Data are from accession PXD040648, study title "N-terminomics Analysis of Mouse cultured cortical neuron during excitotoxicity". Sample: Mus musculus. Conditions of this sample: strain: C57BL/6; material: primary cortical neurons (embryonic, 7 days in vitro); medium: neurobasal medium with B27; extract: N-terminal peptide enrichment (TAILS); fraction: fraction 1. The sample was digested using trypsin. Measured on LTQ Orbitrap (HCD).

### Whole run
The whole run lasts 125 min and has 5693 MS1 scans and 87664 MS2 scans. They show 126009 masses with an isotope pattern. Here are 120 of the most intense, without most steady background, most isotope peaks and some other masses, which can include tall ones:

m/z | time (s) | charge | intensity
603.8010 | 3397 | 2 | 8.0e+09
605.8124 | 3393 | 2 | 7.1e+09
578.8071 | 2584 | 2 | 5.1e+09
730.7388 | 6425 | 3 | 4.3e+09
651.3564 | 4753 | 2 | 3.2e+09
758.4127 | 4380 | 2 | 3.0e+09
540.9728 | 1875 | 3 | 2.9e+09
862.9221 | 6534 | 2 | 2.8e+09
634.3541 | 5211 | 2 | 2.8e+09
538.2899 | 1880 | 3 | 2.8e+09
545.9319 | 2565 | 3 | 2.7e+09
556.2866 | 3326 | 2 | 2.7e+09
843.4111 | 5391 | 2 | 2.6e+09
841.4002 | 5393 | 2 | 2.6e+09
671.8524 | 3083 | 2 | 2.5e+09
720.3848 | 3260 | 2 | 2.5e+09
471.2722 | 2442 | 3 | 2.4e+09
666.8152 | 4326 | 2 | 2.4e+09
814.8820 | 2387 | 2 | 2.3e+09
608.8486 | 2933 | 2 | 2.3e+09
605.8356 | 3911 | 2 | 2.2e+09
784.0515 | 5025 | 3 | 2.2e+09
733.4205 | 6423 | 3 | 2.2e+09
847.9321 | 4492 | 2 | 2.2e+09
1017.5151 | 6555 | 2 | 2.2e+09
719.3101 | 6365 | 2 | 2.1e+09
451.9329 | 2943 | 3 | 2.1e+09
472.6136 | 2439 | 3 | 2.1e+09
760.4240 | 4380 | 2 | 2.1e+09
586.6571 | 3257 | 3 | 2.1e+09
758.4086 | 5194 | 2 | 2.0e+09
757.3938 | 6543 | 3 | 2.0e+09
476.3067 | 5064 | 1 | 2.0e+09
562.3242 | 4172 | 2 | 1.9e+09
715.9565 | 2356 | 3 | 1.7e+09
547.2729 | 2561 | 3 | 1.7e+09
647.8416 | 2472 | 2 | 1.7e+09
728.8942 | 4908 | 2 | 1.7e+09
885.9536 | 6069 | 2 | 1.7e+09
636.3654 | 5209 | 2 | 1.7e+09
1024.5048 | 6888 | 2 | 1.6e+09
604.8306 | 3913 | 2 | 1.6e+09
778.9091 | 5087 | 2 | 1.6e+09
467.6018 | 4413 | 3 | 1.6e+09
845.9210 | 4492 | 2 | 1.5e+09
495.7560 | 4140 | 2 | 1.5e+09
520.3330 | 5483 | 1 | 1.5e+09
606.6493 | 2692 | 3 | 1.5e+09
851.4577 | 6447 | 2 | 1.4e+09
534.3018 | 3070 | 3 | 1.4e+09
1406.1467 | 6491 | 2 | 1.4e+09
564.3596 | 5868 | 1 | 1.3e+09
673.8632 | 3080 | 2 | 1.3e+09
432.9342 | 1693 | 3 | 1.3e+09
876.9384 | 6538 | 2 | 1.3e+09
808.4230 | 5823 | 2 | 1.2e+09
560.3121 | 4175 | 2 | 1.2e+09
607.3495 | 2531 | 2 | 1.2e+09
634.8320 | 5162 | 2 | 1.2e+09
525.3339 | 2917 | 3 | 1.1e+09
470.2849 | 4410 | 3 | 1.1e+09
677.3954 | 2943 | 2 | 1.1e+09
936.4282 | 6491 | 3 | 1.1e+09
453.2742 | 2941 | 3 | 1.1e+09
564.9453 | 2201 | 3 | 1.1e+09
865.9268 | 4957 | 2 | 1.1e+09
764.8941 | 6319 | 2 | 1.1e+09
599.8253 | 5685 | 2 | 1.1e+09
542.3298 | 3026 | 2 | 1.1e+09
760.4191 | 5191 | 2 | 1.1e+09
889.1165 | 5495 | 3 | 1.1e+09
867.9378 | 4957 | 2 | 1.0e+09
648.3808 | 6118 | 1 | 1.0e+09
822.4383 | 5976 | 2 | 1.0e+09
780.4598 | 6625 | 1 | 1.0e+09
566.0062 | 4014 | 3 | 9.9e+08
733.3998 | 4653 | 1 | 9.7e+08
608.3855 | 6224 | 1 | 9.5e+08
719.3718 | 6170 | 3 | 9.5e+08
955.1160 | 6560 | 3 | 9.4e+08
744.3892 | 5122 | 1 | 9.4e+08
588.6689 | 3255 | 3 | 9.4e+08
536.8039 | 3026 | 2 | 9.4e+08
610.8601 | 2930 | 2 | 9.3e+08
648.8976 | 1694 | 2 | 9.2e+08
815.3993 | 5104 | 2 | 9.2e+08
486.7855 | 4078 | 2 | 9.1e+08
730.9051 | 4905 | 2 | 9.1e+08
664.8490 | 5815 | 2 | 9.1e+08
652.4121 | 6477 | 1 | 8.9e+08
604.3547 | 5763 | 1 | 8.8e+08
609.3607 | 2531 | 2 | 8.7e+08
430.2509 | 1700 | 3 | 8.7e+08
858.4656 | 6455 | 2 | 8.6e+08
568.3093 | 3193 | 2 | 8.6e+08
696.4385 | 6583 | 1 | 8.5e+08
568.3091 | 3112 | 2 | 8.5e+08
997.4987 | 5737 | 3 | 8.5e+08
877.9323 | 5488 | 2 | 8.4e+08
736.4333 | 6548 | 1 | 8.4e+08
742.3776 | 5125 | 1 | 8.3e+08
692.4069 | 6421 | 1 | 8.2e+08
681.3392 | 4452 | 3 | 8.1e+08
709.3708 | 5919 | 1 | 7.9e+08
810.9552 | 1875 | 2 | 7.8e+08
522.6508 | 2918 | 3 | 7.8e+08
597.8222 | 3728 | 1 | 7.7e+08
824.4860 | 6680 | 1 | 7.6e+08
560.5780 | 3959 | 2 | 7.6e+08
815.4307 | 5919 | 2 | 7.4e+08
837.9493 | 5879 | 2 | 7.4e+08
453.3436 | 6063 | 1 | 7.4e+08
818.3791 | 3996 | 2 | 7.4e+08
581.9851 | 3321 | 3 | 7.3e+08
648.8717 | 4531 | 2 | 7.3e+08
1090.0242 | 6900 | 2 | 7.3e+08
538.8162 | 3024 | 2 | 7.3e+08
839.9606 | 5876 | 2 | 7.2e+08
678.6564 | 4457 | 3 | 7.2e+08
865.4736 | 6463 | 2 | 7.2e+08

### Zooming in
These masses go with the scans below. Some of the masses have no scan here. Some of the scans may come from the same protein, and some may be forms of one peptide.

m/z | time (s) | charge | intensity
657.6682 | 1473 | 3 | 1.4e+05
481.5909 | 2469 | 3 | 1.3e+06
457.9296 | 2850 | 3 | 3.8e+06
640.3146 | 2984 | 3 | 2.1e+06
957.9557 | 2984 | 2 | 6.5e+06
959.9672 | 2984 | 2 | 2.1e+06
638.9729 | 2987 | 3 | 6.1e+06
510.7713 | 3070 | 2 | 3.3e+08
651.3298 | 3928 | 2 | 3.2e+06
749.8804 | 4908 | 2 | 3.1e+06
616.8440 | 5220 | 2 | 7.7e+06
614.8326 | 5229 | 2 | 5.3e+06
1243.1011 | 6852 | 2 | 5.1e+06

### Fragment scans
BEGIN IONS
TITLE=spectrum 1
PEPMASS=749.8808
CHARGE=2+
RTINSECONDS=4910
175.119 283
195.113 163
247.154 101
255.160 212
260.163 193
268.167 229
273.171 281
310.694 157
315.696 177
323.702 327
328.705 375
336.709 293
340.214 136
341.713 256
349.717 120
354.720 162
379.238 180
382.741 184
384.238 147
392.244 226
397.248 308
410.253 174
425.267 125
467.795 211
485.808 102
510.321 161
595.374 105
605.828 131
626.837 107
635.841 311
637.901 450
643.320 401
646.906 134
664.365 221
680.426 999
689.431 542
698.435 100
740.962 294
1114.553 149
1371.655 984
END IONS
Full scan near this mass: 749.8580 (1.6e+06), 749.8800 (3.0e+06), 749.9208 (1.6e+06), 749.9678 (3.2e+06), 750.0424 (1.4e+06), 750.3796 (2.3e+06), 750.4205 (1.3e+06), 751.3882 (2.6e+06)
Peptide: (me2)-VAGEGLSVDYAFSR
Certainty: toss-up
Also possible: none in contention
Protein: AP-3 complex subunit beta-2 (Ap3b2, Q9JME5), if the peptide is right
Peak annotations:
175.12	y1
643.32	y5
1114.55	y10
1371.66	y13

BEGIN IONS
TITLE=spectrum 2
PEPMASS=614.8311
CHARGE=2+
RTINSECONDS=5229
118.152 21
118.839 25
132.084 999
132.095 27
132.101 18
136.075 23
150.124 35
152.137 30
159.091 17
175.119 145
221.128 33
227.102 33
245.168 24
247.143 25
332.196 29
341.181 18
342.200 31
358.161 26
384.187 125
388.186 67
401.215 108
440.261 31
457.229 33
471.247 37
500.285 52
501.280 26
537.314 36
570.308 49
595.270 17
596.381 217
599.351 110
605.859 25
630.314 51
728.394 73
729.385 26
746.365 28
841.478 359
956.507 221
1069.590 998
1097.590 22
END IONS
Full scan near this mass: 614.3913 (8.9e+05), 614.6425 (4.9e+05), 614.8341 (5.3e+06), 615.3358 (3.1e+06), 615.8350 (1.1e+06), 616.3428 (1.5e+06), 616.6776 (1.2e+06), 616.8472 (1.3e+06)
Peptide: (me2)-MLDLEVVPER
Certainty: very likely
Also possible: none in contention
Protein: Phagosome assembly factor 1 (Phaf1, Q922R1)
Peak annotations:
175.12	y1
401.22	y3
500.29	y4
599.35	y5
728.39	y6
841.48	y7
956.51	y8
1069.59	y9
388.19	b3
630.31	b5
729.39	b6
384.19	y3-NH3
132.08	a1
245.17	a2
227.10	internal PE
342.20	internal LDL
358.16	internal DLE
457.23	internal DLEV
471.25	internal LDLE

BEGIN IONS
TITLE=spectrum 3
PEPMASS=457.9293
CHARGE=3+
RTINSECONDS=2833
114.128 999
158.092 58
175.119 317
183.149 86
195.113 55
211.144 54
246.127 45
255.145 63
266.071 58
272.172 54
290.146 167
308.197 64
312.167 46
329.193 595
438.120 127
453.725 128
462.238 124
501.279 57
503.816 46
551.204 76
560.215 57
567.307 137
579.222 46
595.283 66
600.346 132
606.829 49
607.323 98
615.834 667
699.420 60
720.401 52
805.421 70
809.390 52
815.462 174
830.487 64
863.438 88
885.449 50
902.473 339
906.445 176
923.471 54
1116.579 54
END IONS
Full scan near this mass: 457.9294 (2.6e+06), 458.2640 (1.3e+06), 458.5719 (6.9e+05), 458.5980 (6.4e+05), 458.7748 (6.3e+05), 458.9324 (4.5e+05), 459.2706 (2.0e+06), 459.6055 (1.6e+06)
Peptide: (me2)-LPPLPPREDGPR
Certainty: very likely
Also possible: none in contention
Protein: Protein CREG1 (Creg1, O88668)
Peak annotations:
175.12	y1
272.17	y2
329.19	y3
923.47	y8
462.24	y8^2
567.31	y10^2
615.83	y11^2
158.09	y1-NH3
255.15	y2-NH3
312.17	y3-NH3
809.39	y7-NH3
906.45	y8-NH3
453.73	y8-NH3^2
1116.58	y10-NH3
606.83	y11-H2O^2
607.32	y11-NH3^2
114.13	a1
183.15	internal PL-CO
195.11	internal PP
211.14	internal PL
308.20	internal PPL
595.28	internal PPRED

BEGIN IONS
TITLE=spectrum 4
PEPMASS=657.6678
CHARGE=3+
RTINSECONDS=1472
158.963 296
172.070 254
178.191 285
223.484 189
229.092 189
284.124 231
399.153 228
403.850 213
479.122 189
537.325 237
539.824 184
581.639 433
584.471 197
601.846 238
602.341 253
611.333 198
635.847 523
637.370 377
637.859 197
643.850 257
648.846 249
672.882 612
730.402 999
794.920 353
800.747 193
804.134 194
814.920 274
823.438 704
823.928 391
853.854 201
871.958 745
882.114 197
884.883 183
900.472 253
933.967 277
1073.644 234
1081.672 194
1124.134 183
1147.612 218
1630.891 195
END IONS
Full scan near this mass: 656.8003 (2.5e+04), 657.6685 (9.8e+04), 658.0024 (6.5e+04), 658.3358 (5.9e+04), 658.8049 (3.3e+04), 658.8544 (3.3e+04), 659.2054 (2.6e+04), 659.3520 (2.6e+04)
Peptide: NGGPGEDAAEGQTK(me2)TAAGK(me2)R
Certainty: long shot
Also possible: none in contention
Protein: Cell growth-regulating nucleolar protein (Lyar, Q08288), if the peptide is right
Peak annotations:
1073.64	y10
537.33	y10^2
601.85	y11^2
637.37	y12^2
672.88	y13^2
730.40	y14^2
794.92	y15^2
823.44	y16^2
871.96	y17^2
581.64	y17^3
900.47	y18^2
172.07	b2
229.09	b3
814.92	y16-NH3^2
284.12	internal PGE
399.15	internal PGED

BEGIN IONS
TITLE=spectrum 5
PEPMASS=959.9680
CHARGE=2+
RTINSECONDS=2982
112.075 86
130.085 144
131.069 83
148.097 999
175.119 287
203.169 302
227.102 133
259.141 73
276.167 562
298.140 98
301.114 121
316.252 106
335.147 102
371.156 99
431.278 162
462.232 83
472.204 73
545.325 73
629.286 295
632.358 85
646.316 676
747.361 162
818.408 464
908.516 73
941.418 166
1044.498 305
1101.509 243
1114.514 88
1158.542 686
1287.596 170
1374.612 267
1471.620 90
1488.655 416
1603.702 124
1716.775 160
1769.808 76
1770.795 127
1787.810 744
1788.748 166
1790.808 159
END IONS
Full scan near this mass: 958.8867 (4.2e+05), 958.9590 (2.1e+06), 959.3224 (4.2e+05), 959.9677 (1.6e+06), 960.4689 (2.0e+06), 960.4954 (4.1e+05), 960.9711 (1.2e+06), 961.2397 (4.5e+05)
Peptide: (me2+4)-VALDNSEGGPEATPSGETR
Certainty: very likely
Also possible: none in contention
Protein: R3H domain-containing protein 4 (R3hdm4, Q4VBF2)
Peak annotations:
175.12	y1
276.17	y2
462.23	y4
646.32	y6
747.36	y7
1044.50	y10
1101.51	y11
1158.54	y12
1287.60	y13
1374.61	y14
1488.66	y15
1603.70	y16
1716.78	y17
1787.81	y18
203.17	b2
316.25	b3
431.28	b4
545.33	b5
632.36	b6
818.41	b8
259.14	y2-NH3
629.29	y6-NH3
1471.62	y15-NH3
1769.81	y18-H2O
1770.80	y18-NH3
227.10	internal PE
298.14	internal PEA
371.16	internal PSGE
472.20	internal PSGET

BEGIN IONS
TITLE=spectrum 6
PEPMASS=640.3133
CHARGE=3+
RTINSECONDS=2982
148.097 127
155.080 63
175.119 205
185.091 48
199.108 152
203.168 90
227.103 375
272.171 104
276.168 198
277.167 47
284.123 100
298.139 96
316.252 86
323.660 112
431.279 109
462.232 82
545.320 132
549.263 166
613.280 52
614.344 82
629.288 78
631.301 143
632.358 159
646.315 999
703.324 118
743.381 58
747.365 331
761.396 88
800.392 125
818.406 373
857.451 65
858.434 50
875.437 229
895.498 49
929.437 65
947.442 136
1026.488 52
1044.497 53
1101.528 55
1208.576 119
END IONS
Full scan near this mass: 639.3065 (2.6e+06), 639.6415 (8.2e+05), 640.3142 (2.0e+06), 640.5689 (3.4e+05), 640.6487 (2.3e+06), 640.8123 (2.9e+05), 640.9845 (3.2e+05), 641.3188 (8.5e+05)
The same neutral mass as scan 5, in a different charge state and at about the same time. Shared peaks include scan 5's b6, b8, y1, y2, y4, y6, y7 and y10.
Peptide: (me2+4)-VALDNSEGGPEATPSGETR
Certainty: very likely
Also possible: none in contention
Protein: R3H domain-containing protein 4 (R3hdm4, Q4VBF2)
Peak annotations:
175.12	y1
276.17	y2
462.23	y4
549.26	y5
646.32	y6
323.66	y6^2
747.37	y7
947.44	y9
1044.50	y10
203.17	b2
316.25	b3
431.28	b4
545.32	b5
632.36	b6
761.40	b7
818.41	b8
875.44	b9
1101.53	b11
629.29	y6-NH3
800.39	y8-H2O
929.44	y9-H2O
1026.49	y10-H2O
614.34	b6-H2O
743.38	b7-H2O
155.08	internal GP
185.09	internal PS
199.11	internal TP
227.10	internal PE
284.12	internal GPE
298.14	internal PEA

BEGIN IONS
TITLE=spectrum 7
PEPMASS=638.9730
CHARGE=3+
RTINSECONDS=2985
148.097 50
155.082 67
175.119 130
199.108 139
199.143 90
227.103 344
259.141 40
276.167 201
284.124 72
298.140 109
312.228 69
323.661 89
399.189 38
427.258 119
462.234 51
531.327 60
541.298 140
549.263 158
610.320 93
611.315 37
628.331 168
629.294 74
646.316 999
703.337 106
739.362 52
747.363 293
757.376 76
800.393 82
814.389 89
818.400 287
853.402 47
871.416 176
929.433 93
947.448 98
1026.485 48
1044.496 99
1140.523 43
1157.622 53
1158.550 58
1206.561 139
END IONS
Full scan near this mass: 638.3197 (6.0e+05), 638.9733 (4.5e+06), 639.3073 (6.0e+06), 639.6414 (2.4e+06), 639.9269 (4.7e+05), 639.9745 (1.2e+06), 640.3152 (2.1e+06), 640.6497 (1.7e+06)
Against scan 6, the neutral mass is about 4.02 Da lighter. The peaks in common include that scan's y2, y4, y5, y6, y6^2, y7, y9 and y10. Moved by the same mass: scan 6's b2 to 199.14, b3 to 312.23, b4 to 427.26, b5 to 541.30, b6 to 628.33.
Peptide: (me2)-VALDNSEGGPEATPSGETR
Certainty: very likely
Also possible: none in contention
Protein: R3H domain-containing protein 4 (R3hdm4, Q4VBF2)
Peak annotations:
175.12	y1
276.17	y2
462.23	y4
549.26	y5
646.32	y6
323.66	y6^2
747.36	y7
818.40	y8
947.45	y9
1044.50	y10
1158.55	y12
199.14	b2
312.23	b3
427.26	b4
541.30	b5
628.33	b6
757.38	b7
814.39	b8
871.42	b9
259.14	y2-NH3
629.29	y6-NH3
800.39	y8-H2O
929.43	y9-H2O
1026.49	y10-H2O
1140.52	y12-H2O
610.32	b6-H2O
739.36	b7-H2O
853.40	b9-H2O
155.08	internal GP
199.11	internal TP
227.10	internal PE
284.12	internal GPE
298.14	internal PEA
399.19	internal PEAT

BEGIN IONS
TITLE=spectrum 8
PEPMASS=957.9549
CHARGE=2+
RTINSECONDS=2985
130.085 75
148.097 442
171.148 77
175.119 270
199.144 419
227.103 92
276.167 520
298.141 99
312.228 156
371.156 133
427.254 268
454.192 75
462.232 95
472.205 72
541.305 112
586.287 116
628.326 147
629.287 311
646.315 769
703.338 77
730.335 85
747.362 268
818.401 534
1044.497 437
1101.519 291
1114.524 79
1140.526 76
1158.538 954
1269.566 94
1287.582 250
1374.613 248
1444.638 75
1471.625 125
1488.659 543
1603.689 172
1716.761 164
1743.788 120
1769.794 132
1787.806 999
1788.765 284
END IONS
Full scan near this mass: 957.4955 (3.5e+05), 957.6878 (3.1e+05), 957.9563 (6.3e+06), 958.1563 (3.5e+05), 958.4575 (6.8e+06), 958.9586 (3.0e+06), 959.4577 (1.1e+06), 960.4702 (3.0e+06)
Same neutral mass as scan 7, in a different charge state and at about the same time. Shared peaks include scan 7's y1, y2, y4, y6, y7, y8, y10 and y12.
Peptide: (me2)-VALDNSEGGPEATPSGETR
Certainty: very likely
Also possible: none in contention
Protein: R3H domain-containing protein 4 (R3hdm4, Q4VBF2)
Peak annotations:
175.12	y1
276.17	y2
462.23	y4
646.32	y6
747.36	y7
818.40	y8
1044.50	y10
1101.52	y11
1158.54	y12
1287.58	y13
1374.61	y14
1488.66	y15
1603.69	y16
1716.76	y17
1787.81	y18
199.14	b2
312.23	b3
427.25	b4
628.33	b6
629.29	y6-NH3
730.34	y7-NH3
1140.53	y12-H2O
1269.57	y13-H2O
1471.63	y15-NH3
1769.79	y18-H2O
171.15	a2
227.10	internal PE
298.14	internal PEA
371.16	internal PSGE
472.21	internal PSGET

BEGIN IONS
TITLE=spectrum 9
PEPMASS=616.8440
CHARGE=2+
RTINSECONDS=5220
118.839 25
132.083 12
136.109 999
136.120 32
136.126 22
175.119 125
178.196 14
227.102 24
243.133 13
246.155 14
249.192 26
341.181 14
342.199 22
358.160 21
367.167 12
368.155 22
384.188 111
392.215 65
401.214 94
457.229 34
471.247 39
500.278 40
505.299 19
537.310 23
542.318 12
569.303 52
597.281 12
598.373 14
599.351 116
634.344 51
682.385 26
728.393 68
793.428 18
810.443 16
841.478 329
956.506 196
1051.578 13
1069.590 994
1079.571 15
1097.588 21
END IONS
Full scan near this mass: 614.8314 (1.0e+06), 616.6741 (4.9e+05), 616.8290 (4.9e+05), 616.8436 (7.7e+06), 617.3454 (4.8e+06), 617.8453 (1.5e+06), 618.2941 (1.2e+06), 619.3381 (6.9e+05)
Against scan 2, the neutral mass is about 4.03 Da heavier. Shared peaks include scan 2's y1, y3, y4, y5, y6, y7, y8 and y9. Shifted by that mass: scan 2's b3 to 392.22, b5 to 634.34.
Peptide: (me2+4)-MLDLEVVPER
Certainty: very likely
Also possible: none in contention
Protein: Phagosome assembly factor 1 (Phaf1, Q922R1)
Peak annotations:
175.12	y1
401.21	y3
500.28	y4
599.35	y5
728.39	y6
841.48	y7
956.51	y8
1069.59	y9
392.22	b3
505.30	b4
634.34	b5
384.19	y3-NH3
1051.58	y9-H2O
136.11	a1
249.19	a2
227.10	internal PE
243.13	internal LE
358.16	internal DLE
457.23	internal DLEV
471.25	internal LDLE

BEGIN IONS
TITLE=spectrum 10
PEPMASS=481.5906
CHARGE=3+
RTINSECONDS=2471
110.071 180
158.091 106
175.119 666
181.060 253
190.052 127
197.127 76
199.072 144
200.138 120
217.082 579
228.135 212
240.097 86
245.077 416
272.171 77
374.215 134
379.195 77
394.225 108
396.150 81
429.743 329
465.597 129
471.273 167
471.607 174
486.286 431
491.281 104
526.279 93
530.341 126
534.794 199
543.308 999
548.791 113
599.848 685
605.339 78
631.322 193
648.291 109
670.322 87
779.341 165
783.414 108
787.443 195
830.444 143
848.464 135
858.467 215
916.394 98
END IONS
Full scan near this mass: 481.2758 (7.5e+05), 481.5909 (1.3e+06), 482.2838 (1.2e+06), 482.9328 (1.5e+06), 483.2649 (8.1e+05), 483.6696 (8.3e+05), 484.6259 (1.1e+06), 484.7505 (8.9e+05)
Peptide: DEINLAK(me2)QEAQR
Certainty: very likely
Also possible: none in contention
Protein: Stromal interaction molecule 1 (Stim1, P70302)
Peak annotations:
175.12	y1
374.22	y3
631.32	y5
787.44	y6
394.23	y6^2
429.74	y7^2
486.29	y8^2
543.31	y9^2
599.85	y10^2
245.08	b2
158.09	y1-NH3
534.79	y9-NH3^2
526.28	b9-H2O^2
217.08	a2
200.14	internal IN-CO
228.14	internal IN

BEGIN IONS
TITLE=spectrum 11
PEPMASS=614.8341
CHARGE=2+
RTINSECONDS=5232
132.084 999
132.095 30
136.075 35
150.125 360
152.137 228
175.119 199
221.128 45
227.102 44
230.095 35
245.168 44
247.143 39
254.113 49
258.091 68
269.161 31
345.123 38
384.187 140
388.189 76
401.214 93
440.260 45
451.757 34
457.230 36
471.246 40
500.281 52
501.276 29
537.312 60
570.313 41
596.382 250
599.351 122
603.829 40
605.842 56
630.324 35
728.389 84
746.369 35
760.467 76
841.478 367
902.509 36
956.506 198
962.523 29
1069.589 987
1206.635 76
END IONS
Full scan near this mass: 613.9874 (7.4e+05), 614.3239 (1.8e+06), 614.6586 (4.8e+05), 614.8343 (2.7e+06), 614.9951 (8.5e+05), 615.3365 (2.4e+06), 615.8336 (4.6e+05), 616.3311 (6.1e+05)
Same precursor as scan 2 and at about the same time. Recurring here: that scan's y1, y3, y4, y5, y6, y7, y8 and y9.
Peptide: (me2)-MLDLEVVPER
Certainty: very likely
Also possible: none in contention
Protein: Phagosome assembly factor 1 (Phaf1, Q922R1)
Peak annotations:
175.12	y1
401.21	y3
500.28	y4
599.35	y5
728.39	y6
841.48	y7
956.51	y8
1069.59	y9
388.19	b3
501.28	b4
384.19	y3-NH3
132.08	a1
245.17	a2
227.10	internal PE
457.23	internal DLEV
471.25	internal LDLE

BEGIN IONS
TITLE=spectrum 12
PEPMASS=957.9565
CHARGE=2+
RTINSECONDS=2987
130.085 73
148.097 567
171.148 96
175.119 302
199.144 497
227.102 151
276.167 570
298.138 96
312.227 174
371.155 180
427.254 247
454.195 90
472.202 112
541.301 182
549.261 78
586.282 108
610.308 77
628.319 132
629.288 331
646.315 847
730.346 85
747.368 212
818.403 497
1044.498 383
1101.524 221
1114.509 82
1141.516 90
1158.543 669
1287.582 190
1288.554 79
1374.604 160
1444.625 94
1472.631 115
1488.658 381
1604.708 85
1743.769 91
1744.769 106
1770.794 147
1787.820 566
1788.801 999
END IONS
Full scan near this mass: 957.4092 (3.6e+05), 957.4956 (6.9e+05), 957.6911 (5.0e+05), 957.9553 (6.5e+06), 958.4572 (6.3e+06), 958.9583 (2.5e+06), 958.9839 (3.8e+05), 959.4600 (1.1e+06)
Same neutral mass as scan 7, in a different charge state and at about the same time. The peaks in common include scan 7's y1, y2, y5, y6, y7, y8, y10 and y12.
Peptide: (me2)-VALDNSEGGPEATPSGETR
Certainty: very likely
Also possible: none in contention
Protein: R3H domain-containing protein 4 (R3hdm4, Q4VBF2)
Peak annotations:
175.12	y1
276.17	y2
549.26	y5
646.32	y6
747.37	y7
818.40	y8
1044.50	y10
1101.52	y11
1158.54	y12
1287.58	y13
1374.60	y14
1488.66	y15
1787.82	y18
199.14	b2
312.23	b3
427.25	b4
541.30	b5
628.32	b6
629.29	y6-NH3
730.35	y7-NH3
1141.52	y12-NH3
1770.79	y18-NH3
610.31	b6-H2O
171.15	a2
227.10	internal PE
298.14	internal PEA
371.16	internal PSGE
472.20	internal PSGET

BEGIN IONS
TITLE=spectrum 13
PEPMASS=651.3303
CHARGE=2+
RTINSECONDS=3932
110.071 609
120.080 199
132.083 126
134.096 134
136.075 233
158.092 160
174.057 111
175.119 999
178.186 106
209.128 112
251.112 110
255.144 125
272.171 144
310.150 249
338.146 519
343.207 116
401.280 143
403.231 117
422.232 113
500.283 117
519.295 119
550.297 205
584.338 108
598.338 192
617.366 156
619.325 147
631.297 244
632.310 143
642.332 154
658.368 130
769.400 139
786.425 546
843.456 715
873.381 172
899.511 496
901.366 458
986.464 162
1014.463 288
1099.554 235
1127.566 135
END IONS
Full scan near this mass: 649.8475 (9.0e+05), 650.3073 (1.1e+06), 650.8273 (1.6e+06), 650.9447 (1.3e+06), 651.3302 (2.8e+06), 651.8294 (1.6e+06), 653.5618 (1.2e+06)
Peptide: (ac)-MERPESELIR
Certainty: near certain
Also possible: none in contention
Protein: Neuroglobin (Ngb, Q9ER97)
Peak annotations:
175.12	y1
401.28	y3
617.37	y5
843.46	y7
422.23	y7^2
500.28	y8^2
174.06	b1
901.37	b7
1014.46	b8
158.09	y1-NH3
873.38	a7
986.46	a8
642.33	prec-H2O^2

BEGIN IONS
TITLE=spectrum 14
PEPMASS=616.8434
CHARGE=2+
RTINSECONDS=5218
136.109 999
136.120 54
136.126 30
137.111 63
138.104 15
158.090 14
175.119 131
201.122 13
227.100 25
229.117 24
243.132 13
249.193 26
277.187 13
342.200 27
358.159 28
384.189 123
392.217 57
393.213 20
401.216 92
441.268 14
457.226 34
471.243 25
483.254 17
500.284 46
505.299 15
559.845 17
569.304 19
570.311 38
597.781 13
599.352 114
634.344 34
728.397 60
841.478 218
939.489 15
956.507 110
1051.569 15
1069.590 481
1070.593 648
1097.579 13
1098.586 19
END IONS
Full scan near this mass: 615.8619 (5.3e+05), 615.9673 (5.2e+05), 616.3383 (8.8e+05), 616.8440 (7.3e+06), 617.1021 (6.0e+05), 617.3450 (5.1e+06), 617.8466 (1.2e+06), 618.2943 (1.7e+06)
Same precursor as scan 9 and at about the same time. The peaks in common include that scan's y1, y3, y4, y5, y6, y7, y8 and y9.
Peptide: (me2+4)-MLDLEVVPER
Certainty: very likely
Also possible: none in contention
Protein: Phagosome assembly factor 1 (Phaf1, Q922R1)
Peak annotations:
175.12	y1
401.22	y3
500.28	y4
599.35	y5
728.40	y6
841.48	y7
956.51	y8
1069.59	y9
277.19	b2
392.22	b3
505.30	b4
634.34	b5
158.09	y1-NH3
384.19	y3-NH3
483.25	y4-NH3
939.49	y8-NH3
136.11	a1
249.19	a2
201.12	internal LD-CO
229.12	internal LD
243.13	internal LE
358.16	internal DLE
441.27	internal LEVV
471.24	internal LDLE
137.11	a1 isotope

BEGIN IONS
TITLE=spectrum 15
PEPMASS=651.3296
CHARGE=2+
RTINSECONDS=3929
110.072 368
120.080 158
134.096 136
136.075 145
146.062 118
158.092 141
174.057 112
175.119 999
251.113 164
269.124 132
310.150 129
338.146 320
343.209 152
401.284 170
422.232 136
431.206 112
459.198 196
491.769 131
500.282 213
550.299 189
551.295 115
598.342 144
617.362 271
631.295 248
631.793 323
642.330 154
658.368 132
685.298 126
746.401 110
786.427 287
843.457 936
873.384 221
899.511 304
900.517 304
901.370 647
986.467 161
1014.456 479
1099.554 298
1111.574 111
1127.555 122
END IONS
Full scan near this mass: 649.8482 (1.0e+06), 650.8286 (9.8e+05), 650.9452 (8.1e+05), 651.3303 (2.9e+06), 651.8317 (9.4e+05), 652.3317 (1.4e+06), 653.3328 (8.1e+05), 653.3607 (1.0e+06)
Same precursor as scan 13 and at about the same time. The peaks in common include scan 13's b7, b8, y1, y3, y5, y7, y7^2 and y8^2.
Peptide: (ac)-MERPESELIR
Certainty: near certain
Also possible: none in contention
Protein: Neuroglobin (Ngb, Q9ER97)
Peak annotations:
175.12	y1
401.28	y3
617.36	y5
746.40	y6
843.46	y7
422.23	y7^2
500.28	y8^2
174.06	b1
459.20	b3
685.30	b5
901.37	b7
1014.46	b8
158.09	y1-NH3
491.77	y8-NH3^2
1111.57	y9-NH3
146.06	a1
431.21	a3
986.47	a8
642.33	prec-H2O^2

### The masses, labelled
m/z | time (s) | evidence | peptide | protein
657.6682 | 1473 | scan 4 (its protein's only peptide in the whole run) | NGGPGEDAAEGQTK(me2)TAAGK(me2)R (only a guess) | Lyar, if the peptide is right (rests on one peptide)
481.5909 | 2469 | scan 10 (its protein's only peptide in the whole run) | DEINLAK(me2)QEAQR | Stim1 (rests on one peptide)
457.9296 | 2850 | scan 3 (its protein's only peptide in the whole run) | (me2)-LPPLPPREDGPR | Creg1 (rests on one peptide)
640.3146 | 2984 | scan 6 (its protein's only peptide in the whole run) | (me2+4)-VALDNSEGGPEATPSGETR | R3hdm4 (rests on one peptide)
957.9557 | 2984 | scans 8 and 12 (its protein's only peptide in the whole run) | (me2)-VALDNSEGGPEATPSGETR | R3hdm4 (rests on one peptide)
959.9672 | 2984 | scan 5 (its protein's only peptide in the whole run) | (me2+4)-VALDNSEGGPEATPSGETR | R3hdm4 (rests on one peptide)
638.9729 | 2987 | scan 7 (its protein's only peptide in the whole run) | (me2)-VALDNSEGGPEATPSGETR | R3hdm4 (rests on one peptide)
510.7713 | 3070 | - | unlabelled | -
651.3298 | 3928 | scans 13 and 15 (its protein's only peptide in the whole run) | (ac)-MERPESELIR | Ngb (rests on one peptide)
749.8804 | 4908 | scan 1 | (me2)-VAGEGLSVDYAFSR (only a guess) | Ap3b2, if the peptide is right
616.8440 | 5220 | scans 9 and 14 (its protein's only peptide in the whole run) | (me2+4)-MLDLEVVPER | Phaf1 (rests on one peptide)
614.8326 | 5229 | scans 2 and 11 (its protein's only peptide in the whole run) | (me2)-MLDLEVVPER | Phaf1 (rests on one peptide)
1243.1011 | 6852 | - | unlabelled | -